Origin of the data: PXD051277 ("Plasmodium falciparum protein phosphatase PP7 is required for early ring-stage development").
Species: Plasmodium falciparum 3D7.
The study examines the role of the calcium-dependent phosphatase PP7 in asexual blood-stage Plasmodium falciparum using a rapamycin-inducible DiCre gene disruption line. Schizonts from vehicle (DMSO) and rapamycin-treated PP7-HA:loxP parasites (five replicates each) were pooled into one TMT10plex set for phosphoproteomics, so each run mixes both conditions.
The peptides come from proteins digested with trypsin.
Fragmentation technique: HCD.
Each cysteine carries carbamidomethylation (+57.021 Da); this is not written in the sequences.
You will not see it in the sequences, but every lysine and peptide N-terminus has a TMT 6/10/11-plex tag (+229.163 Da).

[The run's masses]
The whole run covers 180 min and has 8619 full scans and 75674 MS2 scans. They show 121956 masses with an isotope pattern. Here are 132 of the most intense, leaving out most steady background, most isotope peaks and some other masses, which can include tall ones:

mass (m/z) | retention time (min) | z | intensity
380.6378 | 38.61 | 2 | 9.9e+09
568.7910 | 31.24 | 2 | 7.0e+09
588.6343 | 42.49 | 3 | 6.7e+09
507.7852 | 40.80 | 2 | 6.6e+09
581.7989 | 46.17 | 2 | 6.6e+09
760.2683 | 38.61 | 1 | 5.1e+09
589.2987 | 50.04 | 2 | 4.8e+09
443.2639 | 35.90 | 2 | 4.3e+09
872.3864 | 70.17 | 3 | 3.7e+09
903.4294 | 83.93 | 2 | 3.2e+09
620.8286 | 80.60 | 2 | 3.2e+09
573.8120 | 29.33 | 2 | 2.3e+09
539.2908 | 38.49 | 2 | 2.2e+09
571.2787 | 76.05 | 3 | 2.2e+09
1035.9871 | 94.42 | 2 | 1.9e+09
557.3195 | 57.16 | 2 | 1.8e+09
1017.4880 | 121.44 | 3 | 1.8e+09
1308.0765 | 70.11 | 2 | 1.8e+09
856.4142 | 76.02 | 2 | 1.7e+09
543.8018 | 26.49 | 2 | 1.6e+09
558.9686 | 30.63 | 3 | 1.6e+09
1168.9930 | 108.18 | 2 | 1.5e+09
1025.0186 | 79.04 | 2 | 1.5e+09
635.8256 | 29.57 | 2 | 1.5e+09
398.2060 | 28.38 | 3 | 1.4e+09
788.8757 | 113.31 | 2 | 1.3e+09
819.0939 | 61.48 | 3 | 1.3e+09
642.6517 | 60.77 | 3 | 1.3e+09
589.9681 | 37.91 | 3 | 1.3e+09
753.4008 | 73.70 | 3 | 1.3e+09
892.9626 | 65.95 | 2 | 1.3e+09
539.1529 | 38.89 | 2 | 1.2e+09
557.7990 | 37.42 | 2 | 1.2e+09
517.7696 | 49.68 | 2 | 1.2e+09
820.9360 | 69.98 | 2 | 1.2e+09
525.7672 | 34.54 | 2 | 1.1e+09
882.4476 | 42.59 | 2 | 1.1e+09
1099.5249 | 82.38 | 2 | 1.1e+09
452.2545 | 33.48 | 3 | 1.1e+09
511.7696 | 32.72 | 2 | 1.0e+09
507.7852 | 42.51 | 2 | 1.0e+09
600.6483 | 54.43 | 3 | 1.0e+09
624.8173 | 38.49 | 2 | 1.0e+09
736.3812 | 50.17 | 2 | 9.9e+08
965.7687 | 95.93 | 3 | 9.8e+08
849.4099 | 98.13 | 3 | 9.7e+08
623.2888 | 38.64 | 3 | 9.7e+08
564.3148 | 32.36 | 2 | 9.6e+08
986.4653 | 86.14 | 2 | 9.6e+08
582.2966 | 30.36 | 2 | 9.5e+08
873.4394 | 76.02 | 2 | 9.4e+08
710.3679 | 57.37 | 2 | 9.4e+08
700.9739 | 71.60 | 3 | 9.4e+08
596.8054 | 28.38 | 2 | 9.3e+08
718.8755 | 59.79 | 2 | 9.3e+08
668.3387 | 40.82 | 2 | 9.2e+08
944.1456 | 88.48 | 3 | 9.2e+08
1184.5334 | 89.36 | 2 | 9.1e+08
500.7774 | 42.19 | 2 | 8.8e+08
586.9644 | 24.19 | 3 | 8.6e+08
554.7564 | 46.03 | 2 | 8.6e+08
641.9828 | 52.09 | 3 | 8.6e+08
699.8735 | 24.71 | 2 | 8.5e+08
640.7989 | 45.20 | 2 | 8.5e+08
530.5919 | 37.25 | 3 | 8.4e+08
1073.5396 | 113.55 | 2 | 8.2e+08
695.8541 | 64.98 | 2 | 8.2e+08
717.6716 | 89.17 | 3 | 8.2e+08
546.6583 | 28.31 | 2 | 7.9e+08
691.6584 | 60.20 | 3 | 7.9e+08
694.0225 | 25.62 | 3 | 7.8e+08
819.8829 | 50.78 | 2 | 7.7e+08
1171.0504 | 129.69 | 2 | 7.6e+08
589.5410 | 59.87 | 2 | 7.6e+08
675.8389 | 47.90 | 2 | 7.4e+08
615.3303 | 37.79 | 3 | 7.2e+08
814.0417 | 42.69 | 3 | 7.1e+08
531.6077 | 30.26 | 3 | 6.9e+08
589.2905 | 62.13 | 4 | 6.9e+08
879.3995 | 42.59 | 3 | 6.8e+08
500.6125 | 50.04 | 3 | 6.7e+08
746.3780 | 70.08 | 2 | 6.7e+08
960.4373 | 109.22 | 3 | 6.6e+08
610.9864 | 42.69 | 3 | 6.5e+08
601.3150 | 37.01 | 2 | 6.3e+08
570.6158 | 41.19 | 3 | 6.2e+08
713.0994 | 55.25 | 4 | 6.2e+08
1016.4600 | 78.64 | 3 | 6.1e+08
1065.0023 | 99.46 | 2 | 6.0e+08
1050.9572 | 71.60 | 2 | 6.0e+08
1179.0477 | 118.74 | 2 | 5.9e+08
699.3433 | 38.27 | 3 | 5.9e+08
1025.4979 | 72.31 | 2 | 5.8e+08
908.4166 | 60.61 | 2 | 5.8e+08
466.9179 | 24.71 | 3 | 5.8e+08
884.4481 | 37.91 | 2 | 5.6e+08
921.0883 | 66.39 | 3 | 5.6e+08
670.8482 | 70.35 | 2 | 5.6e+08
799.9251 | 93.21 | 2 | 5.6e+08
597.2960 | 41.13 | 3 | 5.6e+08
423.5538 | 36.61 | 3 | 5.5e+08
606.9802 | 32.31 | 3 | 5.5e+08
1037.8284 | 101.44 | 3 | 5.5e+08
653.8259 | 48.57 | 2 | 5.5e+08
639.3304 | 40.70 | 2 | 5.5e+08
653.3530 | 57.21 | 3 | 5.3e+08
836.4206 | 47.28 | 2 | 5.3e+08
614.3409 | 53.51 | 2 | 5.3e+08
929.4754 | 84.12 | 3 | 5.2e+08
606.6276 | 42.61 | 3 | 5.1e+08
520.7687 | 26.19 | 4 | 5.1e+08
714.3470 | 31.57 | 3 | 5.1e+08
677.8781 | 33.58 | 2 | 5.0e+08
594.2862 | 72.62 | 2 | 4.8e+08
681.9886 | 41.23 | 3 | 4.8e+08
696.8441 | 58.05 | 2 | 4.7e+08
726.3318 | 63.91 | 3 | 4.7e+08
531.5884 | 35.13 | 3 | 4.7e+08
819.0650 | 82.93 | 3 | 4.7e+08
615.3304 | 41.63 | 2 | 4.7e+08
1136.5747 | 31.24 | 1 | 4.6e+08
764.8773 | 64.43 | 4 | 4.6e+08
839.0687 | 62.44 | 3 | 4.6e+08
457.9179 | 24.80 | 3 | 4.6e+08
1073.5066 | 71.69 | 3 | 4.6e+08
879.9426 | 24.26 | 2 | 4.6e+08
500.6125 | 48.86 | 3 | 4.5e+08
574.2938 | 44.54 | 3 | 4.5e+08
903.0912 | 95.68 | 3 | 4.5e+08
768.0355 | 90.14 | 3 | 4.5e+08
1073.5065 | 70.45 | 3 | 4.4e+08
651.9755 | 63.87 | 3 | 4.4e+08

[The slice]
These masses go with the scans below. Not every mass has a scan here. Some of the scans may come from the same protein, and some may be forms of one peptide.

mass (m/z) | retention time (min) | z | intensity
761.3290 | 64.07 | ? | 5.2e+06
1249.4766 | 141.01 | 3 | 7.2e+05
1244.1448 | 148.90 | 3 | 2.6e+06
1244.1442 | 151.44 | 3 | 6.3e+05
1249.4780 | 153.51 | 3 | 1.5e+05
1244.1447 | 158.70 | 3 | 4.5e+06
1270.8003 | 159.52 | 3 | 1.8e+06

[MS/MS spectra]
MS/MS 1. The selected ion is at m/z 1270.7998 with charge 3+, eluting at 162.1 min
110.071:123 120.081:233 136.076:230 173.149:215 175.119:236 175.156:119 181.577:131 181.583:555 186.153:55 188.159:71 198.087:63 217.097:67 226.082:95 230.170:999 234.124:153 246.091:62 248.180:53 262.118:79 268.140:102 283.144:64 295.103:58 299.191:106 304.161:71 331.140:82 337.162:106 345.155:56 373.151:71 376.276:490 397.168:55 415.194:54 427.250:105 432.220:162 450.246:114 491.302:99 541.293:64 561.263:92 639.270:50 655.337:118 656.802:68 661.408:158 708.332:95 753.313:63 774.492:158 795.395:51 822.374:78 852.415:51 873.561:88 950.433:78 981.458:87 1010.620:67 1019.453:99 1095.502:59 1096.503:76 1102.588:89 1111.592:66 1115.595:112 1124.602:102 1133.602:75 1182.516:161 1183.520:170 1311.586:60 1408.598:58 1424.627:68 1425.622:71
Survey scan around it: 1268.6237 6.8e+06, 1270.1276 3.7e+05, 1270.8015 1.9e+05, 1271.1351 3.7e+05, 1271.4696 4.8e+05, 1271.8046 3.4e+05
Marked peaks: 230.170 -> intact tag | 175.119 -> y1+ | 120.081 -> Imm-F | 136.076 -> Imm-Y | 1183.520 -> y10-H3PO4+ isotope | 432.220 -> y3+ | 1182.516 -> y10-H3PO4+ | 655.337 -> b4-H3PO4+ | 427.250 -> b2-H3PO4+ | 1019.453 -> y9-H3PO4+ | 708.332 -> y5+ | 561.263 -> y4+ | 822.374 -> y6+ | 950.433 -> y8+ | 304.161 -> y2+ | 1425.622 -> y12-H3PO4+ isotope | 1424.627 -> y12-H3PO4+ | 541.293 -> b3-H3PO4+ | 753.313 -> b4+ | 397.168 -> b1+ | 415.194 -> y3-NH3+ | 639.270 -> b3+
Peptide candidates: {"S(+79.97)QNNAS(+79.97)GENFS(+79.97)QMNFYNQYS(+79.97)GANFEQER": "40%", "S(+79.97)QNNAS(+79.97)GENFSQMNFY(+79.97)NQYS(+79.97)GANFEQER": "30%", "S(+79.97)QNNASGENFS(+79.97)QMNFY(+79.97)NQYS(+79.97)GANFEQER": "25%"}

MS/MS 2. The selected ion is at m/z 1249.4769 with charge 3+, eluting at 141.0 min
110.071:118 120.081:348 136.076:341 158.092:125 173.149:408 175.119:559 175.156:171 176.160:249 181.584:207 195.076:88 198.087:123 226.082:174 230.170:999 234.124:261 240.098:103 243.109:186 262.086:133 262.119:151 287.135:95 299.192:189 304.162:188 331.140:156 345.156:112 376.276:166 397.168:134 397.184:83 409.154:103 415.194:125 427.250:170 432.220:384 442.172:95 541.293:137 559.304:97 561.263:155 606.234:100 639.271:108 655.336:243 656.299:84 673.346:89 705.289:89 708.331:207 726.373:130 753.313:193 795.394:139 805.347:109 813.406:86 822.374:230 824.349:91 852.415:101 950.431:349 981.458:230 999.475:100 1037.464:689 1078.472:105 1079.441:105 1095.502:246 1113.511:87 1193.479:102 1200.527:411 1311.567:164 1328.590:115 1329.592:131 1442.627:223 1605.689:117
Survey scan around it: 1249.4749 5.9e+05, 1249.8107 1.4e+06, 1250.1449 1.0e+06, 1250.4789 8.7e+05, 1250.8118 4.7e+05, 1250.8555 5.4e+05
Marked peaks: 230.170 -> intact tag | 1037.464 -> y9+ | 175.119 -> y1+ | 1200.527 -> y10+ | 432.220 -> y3+ | 950.431 -> y8+ | 120.081 -> Imm-F | 136.076 -> Imm-Y | 234.124 -> int NF-CO | 655.336 -> b4-H3PO4+ | 822.374 -> y6+ | 1442.627 -> y12+ | 708.331 -> y5+ | 753.313 -> b4+ | 304.162 -> y2+ | 243.109 -> int QN | 427.250 -> b2-H3PO4+ | 1311.567 -> y11-NH3+ | 561.263 -> y4+ | 262.119 -> int NF | 541.293 -> b3-H3PO4+ | 397.168 -> b1+ | 262.086 -> int M(+15.99)N | 1329.592 -> y11+ isotope | 726.373 -> b5-H3PO4+ | 158.092 -> y1-NH3+ | 415.194 -> y3-NH3+ | 1328.590 -> y11+ | 805.347 -> y6-NH3+ | 639.271 -> b3+ | 1079.441 -> b8-H2O+ | 409.154 -> int M(+15.99)NF | 1193.479 -> b9-H2O+ | 999.475 -> b8-H3PO4+ | 287.135 -> y2-NH3+ | 824.349 -> b5+ | 1113.511 -> b9-H3PO4+ | 813.406 -> b6-H3PO4+
Peptide candidates: {"S(+79.97)QNNASGENFS(+79.97)QM(+15.99)NFY(+79.97)NQYSGANFEQER": "70%", "S(+79.97)QNNAS(+79.97)GENFS(+79.97)QM(+15.99)NFYNQYSGANFEQER": "30%"}

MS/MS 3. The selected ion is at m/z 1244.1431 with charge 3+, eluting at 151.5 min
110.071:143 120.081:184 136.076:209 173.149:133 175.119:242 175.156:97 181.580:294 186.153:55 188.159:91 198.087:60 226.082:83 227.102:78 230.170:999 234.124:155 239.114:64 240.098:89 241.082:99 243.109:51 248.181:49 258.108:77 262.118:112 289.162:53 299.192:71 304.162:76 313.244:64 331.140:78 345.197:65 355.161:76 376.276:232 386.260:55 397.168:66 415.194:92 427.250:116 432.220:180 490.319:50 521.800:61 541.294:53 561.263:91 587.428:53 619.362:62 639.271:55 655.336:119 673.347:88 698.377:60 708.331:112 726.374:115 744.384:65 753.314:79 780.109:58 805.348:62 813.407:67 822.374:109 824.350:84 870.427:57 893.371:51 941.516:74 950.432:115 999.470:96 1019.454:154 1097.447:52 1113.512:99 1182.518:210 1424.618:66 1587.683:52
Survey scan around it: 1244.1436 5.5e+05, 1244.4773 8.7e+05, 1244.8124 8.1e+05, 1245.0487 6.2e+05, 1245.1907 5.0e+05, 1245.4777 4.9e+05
Marked peaks: 230.170 -> intact tag | 175.119 -> y1+ | 1182.518 -> y10-H3PO4+ | 136.076 -> Imm-Y | 120.081 -> Imm-F | 432.220 -> y3+ | 234.124 -> int NF-CO | 1019.454 -> y9-H3PO4+ | 655.336 -> b4-H3PO4+ | 427.250 -> b2-H3PO4+ | 726.374 -> b5-H3PO4+ | 950.432 -> y8+ | 262.118 -> int NF | 708.331 -> y5+ | 822.374 -> y6+ | 1113.512 -> b9-H3PO4+ | 999.470 -> b8-H3PO4+ | 415.194 -> y3-NH3+ | 561.263 -> y4+ | 240.098 -> int EQ-H2O | 824.350 -> b5+ | 753.314 -> b4+ | 258.108 -> int EQ | 304.162 -> y2+ | 813.407 -> b6-H3PO4+ | 397.168 -> b1+ | 1424.618 -> y12-H3PO4+ | 805.348 -> y6-NH3+ | 870.427 -> b7-H3PO4+ | 639.271 -> b3+ | 541.294 -> b3-H3PO4+ | 1097.447 -> b8+ | 1587.683 -> y13-H3PO4+ | 243.109 -> int QN | 893.371 -> b6-H2O+
Peptide candidates: {"S(+79.97)QNNASGENFS(+79.97)QMNFYNQYS(+79.97)GANFEQER": "95%"}

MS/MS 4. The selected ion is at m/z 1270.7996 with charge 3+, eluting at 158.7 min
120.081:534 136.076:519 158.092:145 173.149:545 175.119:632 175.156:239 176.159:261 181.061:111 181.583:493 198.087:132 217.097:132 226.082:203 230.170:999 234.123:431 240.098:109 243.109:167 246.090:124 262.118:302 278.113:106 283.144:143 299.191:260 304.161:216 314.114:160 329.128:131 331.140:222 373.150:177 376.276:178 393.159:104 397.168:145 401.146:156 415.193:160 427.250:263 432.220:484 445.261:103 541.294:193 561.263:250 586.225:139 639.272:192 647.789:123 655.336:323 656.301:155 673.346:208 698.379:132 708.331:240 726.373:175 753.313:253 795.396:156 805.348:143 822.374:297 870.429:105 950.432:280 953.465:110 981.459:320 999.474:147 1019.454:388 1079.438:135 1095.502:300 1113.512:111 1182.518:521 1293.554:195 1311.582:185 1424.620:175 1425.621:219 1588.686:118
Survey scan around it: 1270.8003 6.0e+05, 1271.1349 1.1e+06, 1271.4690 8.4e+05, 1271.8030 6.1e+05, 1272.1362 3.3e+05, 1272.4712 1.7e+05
Relative to scan 3, the neutral mass is about 79.97 Da heavier. Recurring here: that scan's b4+, y1+, y2+, y3+, y4+, y5+, y6+ and y8+.
Marked peaks: 230.170 -> intact tag | 175.119 -> y1+ | 120.081 -> Imm-F | 1182.518 -> y10-H3PO4+ | 136.076 -> Imm-Y | 432.220 -> y3+ | 234.123 -> int NF-CO | 1019.454 -> y9-H3PO4+ | 655.336 -> b4-H3PO4+ | 262.118 -> int NF | 822.374 -> y6+ | 950.432 -> y8+ | 427.250 -> b2-H3PO4+ | 753.313 -> b4+ | 561.263 -> y4+ | 708.331 -> y5+ | 1425.621 -> y12-H3PO4+ isotope | 304.161 -> y2+ | 541.294 -> b3-H3PO4+ | 639.272 -> b3+ | 1424.620 -> y12-H3PO4+ | 726.373 -> b5-H3PO4+ | 243.109 -> int QN | 415.193 -> y3-NH3+ | 999.474 -> b8-H3PO4+ | 158.092 -> y1-NH3+ | 397.168 -> b1+ | 805.348 -> y6-NH3+ | 1079.438 -> b8-H2O+ | 246.090 -> int MN | 1113.512 -> b9-H3PO4+ | 870.429 -> b7-H3PO4+ | 393.159 -> int MNF
Peptide candidates: {"S(+79.97)QNNASGENFS(+79.97)QMNFY(+79.97)NQYS(+79.97)GANFEQER": "98%"}

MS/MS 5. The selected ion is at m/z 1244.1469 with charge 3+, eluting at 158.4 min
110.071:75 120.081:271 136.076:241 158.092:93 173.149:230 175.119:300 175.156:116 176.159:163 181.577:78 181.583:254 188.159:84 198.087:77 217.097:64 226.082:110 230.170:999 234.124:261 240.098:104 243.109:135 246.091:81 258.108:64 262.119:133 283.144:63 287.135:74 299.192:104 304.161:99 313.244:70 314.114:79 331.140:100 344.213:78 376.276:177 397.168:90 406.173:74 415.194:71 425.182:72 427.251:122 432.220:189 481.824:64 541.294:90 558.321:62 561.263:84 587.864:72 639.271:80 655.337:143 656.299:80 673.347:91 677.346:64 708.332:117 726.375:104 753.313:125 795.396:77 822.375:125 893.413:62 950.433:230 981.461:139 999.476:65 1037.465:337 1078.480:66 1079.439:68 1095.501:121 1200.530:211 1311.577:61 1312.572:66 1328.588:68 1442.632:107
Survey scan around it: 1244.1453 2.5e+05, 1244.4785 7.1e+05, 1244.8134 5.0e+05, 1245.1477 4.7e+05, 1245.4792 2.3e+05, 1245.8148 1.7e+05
Same precursor as scan 3, but 7 min later. A modification may sit on another residue here, which would move the fragments between the two sites. Recurring here: scan 3's b4+, y1+, y2+, y3+, y4+, y5+, y6+ and y8+.
Marked peaks: 230.170 -> intact tag | 1037.465 -> y9+ | 175.119 -> y1+ | 120.081 -> Imm-F | 234.124 -> int NF-CO | 136.076 -> Imm-Y | 950.433 -> y8+ | 1200.530 -> y10+ | 432.220 -> y3+ | 655.337 -> b4-H3PO4+ | 243.109 -> int QN | 262.119 -> int NF | 822.375 -> y6+ | 753.313 -> b4+ | 427.251 -> b2-H3PO4+ | 708.332 -> y5+ | 1442.632 -> y12+ | 726.375 -> b5-H3PO4+ | 240.098 -> int EQ-H2O | 304.161 -> y2+ | 158.092 -> y1-NH3+ | 397.168 -> b1+ | 541.294 -> b3-H3PO4+ | 561.263 -> y4+ | 246.091 -> int MN | 639.271 -> b3+ | 287.135 -> y2-NH3+ | 406.173 -> int YNQ | 425.182 -> int NFY | 415.194 -> y3-NH3+ | 1079.439 -> b8-H3PO4+ | 1328.588 -> y11+ | 258.108 -> int EQ | 893.413 -> y7+
Peptide candidates: {"S(+79.97)QNNAS(+79.97)GENFS(+79.97)QMNFYNQYSGANFEQER": "50%", "S(+79.97)QNNAS(+79.97)GENFSQMNFY(+79.97)NQYSGANFEQER": "30%", "S(+79.97)QNNASGENFS(+79.97)QMNFY(+79.97)NQYSGANFEQER": "20%"}

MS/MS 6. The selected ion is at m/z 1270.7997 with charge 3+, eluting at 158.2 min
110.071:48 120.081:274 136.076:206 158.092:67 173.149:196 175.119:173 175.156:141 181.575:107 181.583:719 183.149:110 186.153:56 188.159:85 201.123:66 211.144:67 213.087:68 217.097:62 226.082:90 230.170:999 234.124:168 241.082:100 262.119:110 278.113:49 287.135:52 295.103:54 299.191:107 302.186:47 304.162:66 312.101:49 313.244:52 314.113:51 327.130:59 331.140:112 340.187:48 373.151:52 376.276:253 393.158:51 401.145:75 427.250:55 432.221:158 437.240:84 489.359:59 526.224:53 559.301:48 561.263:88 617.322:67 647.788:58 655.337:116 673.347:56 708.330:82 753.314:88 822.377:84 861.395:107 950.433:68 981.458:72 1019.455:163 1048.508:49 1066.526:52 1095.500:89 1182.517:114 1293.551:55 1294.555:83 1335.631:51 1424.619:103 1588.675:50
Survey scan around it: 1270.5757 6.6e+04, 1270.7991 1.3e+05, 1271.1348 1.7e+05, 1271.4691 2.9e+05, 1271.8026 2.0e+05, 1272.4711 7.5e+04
Marked peaks: 230.170 -> intact tag | 120.081 -> Imm-F | 136.076 -> Imm-Y | 175.119 -> y1+ | 1019.455 -> y9-H3PO4+ | 432.221 -> y3+ | 655.337 -> b4-H3PO4+ | 1182.517 -> y10-H3PO4+ | 1424.619 -> y12-H3PO4+ | 561.263 -> y4+ | 753.314 -> b4+ | 822.377 -> y6+ | 708.330 -> y5+ | 950.433 -> y8+ | 158.092 -> y1-NH3+ | 304.162 -> y2+ | 427.250 -> b2-H3PO4+ | 287.135 -> y2-NH3+ | 393.158 -> int MNF
Peptide candidates: {"S(+79.97)QNNAS(+79.97)GENFS(+79.97)QMNFYNQYS(+79.97)GANFEQER": "30%", "S(+79.97)QNNAS(+79.97)GENFSQMNFY(+79.97)NQYS(+79.97)GANFEQER": "20%", "SQNNAS(+79.97)GENFS(+79.97)QMNFY(+79.97)NQYS(+79.97)GANFEQER": "20%", "S(+79.97)QNNASGENFS(+79.97)QMNFY(+79.97)NQYS(+79.97)GANFEQER": "20%"}

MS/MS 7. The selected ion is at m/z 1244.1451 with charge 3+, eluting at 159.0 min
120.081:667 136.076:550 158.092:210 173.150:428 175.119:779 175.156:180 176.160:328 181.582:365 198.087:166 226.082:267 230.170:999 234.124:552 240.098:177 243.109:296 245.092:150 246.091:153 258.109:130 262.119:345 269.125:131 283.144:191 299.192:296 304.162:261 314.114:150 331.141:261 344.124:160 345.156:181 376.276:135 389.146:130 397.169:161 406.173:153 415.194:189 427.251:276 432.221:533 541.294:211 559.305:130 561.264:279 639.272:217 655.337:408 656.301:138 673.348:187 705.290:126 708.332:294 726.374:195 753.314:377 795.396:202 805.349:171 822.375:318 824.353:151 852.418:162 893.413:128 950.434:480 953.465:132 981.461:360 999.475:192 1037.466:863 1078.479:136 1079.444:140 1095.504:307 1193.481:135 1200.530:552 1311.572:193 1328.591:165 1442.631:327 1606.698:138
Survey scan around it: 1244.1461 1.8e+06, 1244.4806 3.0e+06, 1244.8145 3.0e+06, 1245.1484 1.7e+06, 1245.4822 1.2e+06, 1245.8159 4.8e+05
Same precursor as scan 3, but 7 min later. A modification may sit on another residue here, which would move the fragments between the two sites. Shared peaks include scan 3's b5+, y1+, y2+, y3+, y4+, y5+, y6+ and y8+.
Marked peaks: 230.170 -> intact tag | 1037.466 -> y9+ | 175.119 -> y1+ | 120.081 -> Imm-F | 234.124 -> int NF-CO | 1200.530 -> y10+ | 136.076 -> Imm-Y | 432.221 -> y3+ | 950.434 -> y8+ | 655.337 -> b4-H3PO4+ | 753.314 -> b4+ | 262.119 -> int NF | 1442.631 -> y12+ | 822.375 -> y6+ | 243.109 -> int QN | 708.332 -> y5+ | 561.264 -> y4+ | 427.251 -> b2-H3PO4+ | 304.162 -> y2+ | 639.272 -> b3+ | 541.294 -> b3-H3PO4+ | 158.092 -> y1-NH3+ | 726.374 -> b5-H3PO4+ | 1311.572 -> y11-NH3+ | 415.194 -> y3-NH3+ | 240.098 -> int EQ-H2O | 805.349 -> y6-NH3+ | 1328.591 -> y11+ | 397.169 -> b1+ | 406.173 -> int YNQ | 246.091 -> int MN | 824.353 -> b5+ | 1079.444 -> b8-H3PO4+ | 1193.481 -> b9-H3PO4+ | 258.109 -> int EQ | 893.413 -> y7+
Peptide candidates: {"S(+79.97)QNNAS(+79.97)GENFS(+79.97)QMNFYNQYSGANFEQER": "55%", "S(+79.97)QNNAS(+79.97)GENFSQMNFY(+79.97)NQYSGANFEQER": "40%"}

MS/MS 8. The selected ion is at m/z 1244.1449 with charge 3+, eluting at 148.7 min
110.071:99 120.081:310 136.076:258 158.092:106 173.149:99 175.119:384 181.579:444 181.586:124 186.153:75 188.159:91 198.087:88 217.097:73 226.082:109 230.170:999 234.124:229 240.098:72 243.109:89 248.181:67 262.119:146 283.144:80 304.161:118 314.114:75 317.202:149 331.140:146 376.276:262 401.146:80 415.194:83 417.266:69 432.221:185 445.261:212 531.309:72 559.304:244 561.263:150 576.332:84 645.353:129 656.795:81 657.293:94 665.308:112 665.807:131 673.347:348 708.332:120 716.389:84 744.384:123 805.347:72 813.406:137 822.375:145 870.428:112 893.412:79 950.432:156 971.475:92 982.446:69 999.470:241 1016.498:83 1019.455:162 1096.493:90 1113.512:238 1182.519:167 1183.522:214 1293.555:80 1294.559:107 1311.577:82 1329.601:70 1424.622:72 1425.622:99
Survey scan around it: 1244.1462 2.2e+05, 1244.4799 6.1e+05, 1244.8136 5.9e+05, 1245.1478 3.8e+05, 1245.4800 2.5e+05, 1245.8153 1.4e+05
Same precursor as scan 3, but 3 min earlier. A modification may sit on another residue here, which would move the fragments between the two sites. Recurring here: scan 3's y1+, y2+, y3+, y4+, y5+, y6+ and y8+.
Marked peaks: 230.170 -> intact tag | 175.119 -> y1+ | 673.347 -> b4+ | 120.081 -> Imm-F | 136.076 -> Imm-Y | 559.304 -> b3+ | 999.470 -> b8-H3PO4+ | 1113.512 -> b9-H3PO4+ | 234.124 -> int NF-CO | 1183.522 -> y10-H3PO4+ isotope | 445.261 -> b2+ | 432.221 -> y3+ | 1182.519 -> y10-H3PO4+ | 1019.455 -> y9-H3PO4+ | 950.432 -> y8+ | 561.263 -> y4+ | 317.202 -> b1+ | 262.119 -> int NF | 822.375 -> y6+ | 813.406 -> b6-H3PO4+ | 645.353 -> a4+ | 744.384 -> b5+ | 708.332 -> y5+ | 304.161 -> y2+ | 870.428 -> b7-H3PO4+ | 158.092 -> y1-NH3+ | 1425.622 -> y12-H3PO4+ isotope | 243.109 -> int QN | 716.389 -> a5+ | 415.194 -> y3-NH3+ | 893.412 -> y7+ | 1424.622 -> y12-H3PO4+ | 531.309 -> a3+ | 805.347 -> y6-NH3+ | 417.266 -> a2+
Peptide candidates: {"SQNNAS(+79.97)GENFS(+79.97)QMNFYNQYS(+79.97)GANFEQER": "55%", "SQNNAS(+79.97)GENFSQMNFY(+79.97)NQYS(+79.97)GANFEQER": "40%"}

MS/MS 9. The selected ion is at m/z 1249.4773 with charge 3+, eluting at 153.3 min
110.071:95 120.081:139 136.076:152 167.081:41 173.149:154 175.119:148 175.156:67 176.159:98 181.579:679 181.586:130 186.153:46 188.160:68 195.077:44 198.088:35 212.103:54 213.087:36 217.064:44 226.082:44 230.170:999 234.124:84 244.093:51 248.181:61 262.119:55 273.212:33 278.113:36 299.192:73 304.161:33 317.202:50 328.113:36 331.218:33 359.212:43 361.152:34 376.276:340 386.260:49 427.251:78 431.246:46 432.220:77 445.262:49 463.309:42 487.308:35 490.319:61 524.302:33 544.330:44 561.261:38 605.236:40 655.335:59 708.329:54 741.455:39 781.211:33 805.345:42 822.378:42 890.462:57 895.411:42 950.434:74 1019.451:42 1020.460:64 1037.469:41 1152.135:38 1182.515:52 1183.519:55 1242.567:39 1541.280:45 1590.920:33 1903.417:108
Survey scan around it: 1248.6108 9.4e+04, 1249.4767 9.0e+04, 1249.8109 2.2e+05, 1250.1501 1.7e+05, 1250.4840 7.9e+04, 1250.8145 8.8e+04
Marked peaks: 230.170 -> intact tag | 136.076 -> Imm-Y | 175.119 -> y1+ | 120.081 -> Imm-F | 427.251 -> b2-H2O+ | 432.220 -> y3+ | 950.434 -> y8+ | 655.335 -> b4-H2O+ | 1183.519 -> y10-H3PO4+ isotope | 708.329 -> y5+ | 1182.515 -> y10-H3PO4+ | 317.202 -> b1+ | 445.262 -> b2+ | 822.378 -> y6+ | 1019.451 -> y9-H3PO4+ | 805.345 -> y6-NH3+ | 561.261 -> y4+ | 304.161 -> y2+
Peptide candidates: {"SQNNAS(+79.97)GENFSQM(+15.99)NFY(+79.97)NQYS(+79.97)GANFEQER": "25%", "SQNNAS(+79.97)GENFS(+79.97)QM(+15.99)NFYNQYS(+79.97)GANFEQER": "20%", "S(+79.97)QNNASGENFSQM(+15.99)NFY(+79.97)NQYS(+79.97)GANFEQER": "5%", "S(+79.97)QNNAS(+79.97)GENFSQM(+15.99)NFYNQYS(+79.97)GANFEQER": "5%"}

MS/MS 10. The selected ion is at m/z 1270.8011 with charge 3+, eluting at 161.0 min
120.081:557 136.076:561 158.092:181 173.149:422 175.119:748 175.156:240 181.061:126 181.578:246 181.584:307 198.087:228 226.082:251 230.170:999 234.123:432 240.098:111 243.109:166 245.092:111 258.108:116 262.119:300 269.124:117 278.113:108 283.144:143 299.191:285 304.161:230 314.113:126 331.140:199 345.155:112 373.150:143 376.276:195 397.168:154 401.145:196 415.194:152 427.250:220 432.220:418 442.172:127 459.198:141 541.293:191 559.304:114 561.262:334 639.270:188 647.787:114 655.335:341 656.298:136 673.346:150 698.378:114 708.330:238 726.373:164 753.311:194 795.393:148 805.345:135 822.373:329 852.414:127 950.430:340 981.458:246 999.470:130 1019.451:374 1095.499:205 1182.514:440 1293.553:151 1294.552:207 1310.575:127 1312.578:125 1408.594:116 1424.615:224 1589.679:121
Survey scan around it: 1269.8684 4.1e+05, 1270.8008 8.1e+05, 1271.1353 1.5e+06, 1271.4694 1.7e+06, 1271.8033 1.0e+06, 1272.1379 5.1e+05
Same precursor as scan 4, but 2 min later. Shared peaks include scan 4's b4+, y1+, y2+, y3+, y4+, y5+, y6+ and y8+.
Marked peaks: 230.170 -> intact tag | 175.119 -> y1+ | 136.076 -> Imm-Y | 120.081 -> Imm-F | 1182.514 -> y10-H3PO4+ | 234.123 -> int NF-CO | 432.220 -> y3+ | 1019.451 -> y9-H3PO4+ | 655.335 -> b4-H3PO4+ | 950.430 -> y8+ | 561.262 -> y4+ | 822.373 -> y6+ | 262.119 -> int NF | 708.330 -> y5+ | 304.161 -> y2+ | 1424.615 -> y12-H3PO4+ | 427.250 -> b2-H3PO4+ | 753.311 -> b4+ | 541.293 -> b3-H3PO4+ | 639.270 -> b3+ | 158.092 -> y1-NH3+ | 243.109 -> int QN | 726.373 -> b5-H3PO4+ | 397.168 -> b1+ | 415.194 -> y3-NH3+ | 805.345 -> y6-NH3+ | 999.470 -> b8-H3PO4+ | 1310.575 -> y11-H3PO4+ | 258.108 -> int EQ | 240.098 -> int EQ-H2O
Peptide candidates: {"S(+79.97)QNNASGENFS(+79.97)QMNFY(+79.97)NQYS(+79.97)GANFEQER": "70%", "S(+79.97)QNNAS(+79.97)GENFS(+79.97)QMNFYNQYS(+79.97)GANFEQER": "25%", "S(+79.97)QNNAS(+79.97)GENFSQMNFY(+79.97)NQYS(+79.97)GANFEQER": "5%"}

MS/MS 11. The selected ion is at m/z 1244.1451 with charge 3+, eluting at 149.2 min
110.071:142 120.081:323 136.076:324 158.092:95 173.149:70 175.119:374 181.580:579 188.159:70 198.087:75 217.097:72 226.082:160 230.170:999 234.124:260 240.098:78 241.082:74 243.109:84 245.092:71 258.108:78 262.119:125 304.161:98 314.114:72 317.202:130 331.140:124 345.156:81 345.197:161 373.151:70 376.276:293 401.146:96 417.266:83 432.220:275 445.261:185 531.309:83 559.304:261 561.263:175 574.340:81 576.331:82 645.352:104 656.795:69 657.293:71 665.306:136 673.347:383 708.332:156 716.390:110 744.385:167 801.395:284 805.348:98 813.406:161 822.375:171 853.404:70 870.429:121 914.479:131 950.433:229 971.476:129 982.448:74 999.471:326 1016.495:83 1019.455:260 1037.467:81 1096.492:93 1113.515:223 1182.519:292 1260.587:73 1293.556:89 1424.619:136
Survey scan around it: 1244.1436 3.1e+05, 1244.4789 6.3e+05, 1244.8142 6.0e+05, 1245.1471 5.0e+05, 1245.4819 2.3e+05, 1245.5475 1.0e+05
The same precursor as scan 3, but 2 min earlier. A modification may sit on another residue here, which would move the fragments between the two sites. Shared peaks include that scan's y1+, y2+, y3+, y4+, y5+, y6+ and y8+.
Marked peaks: 230.170 -> intact tag | 673.347 -> b4+ | 175.119 -> y1+ | 999.471 -> b8-H3PO4+ | 136.076 -> Imm-Y | 120.081 -> Imm-F | 1182.519 -> y10-H3PO4+ | 432.220 -> y3+ | 559.304 -> b3+ | 234.124 -> int NF-CO | 1019.455 -> y9-H3PO4+ | 950.433 -> y8+ | 1113.515 -> b9-H3PO4+ | 445.261 -> b2+ | 561.263 -> y4+ | 822.375 -> y6+ | 744.385 -> b5+ | 813.406 -> b6-H3PO4+ | 708.332 -> y5+ | 1424.619 -> y12-H3PO4+ | 317.202 -> b1+ | 262.119 -> int NF | 870.429 -> b7-H3PO4+ | 716.390 -> a5+ | 645.352 -> a4+ | 304.161 -> y2+ | 805.348 -> y6-NH3+ | 158.092 -> y1-NH3+ | 243.109 -> int QN | 417.266 -> a2+ | 531.309 -> a3+ | 240.098 -> int EQ-H2O | 258.108 -> int EQ | 1260.587 -> b10-H3PO4+
Peptide candidates: {"SQNNAS(+79.97)GENFS(+79.97)QMNFYNQYS(+79.97)GANFEQER": "60%", "SQNNAS(+79.97)GENFSQMNFY(+79.97)NQYS(+79.97)GANFEQER": "40%"}

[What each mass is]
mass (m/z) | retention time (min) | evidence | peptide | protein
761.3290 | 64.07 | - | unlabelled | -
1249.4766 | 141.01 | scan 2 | S(+79.97)QNNASGENFS(+79.97)QM(+15.99)NFY(+79.97)NQYSGANFEQER (site uncertain) | Inner membrane complex protein 1c, putative (Q8IK01)
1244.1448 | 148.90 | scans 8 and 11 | SQNNAS(+79.97)GENFS(+79.97)QMNFYNQYS(+79.97)GANFEQER (site uncertain) | Inner membrane complex protein 1c, putative (Q8IK01)
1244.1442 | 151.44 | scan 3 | S(+79.97)QNNASGENFS(+79.97)QMNFYNQYS(+79.97)GANFEQER | Inner membrane complex protein 1c, putative (Q8IK01)
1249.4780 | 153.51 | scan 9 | SQNNAS(+79.97)GENFSQM(+15.99)NFY(+79.97)NQYS(+79.97)GANFEQER (only a guess) | Inner membrane complex protein 1c, putative (Q8IK01), if the peptide is right
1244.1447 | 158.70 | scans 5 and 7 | S(+79.97)QNNAS(+79.97)GENFS(+79.97)QMNFYNQYSGANFEQER (site uncertain) | Inner membrane complex protein 1c, putative (Q8IK01)
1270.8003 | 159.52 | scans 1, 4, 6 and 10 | S(+79.97)QNNASGENFS(+79.97)QMNFY(+79.97)NQYS(+79.97)GANFEQER | Inner membrane complex protein 1c, putative (Q8IK01)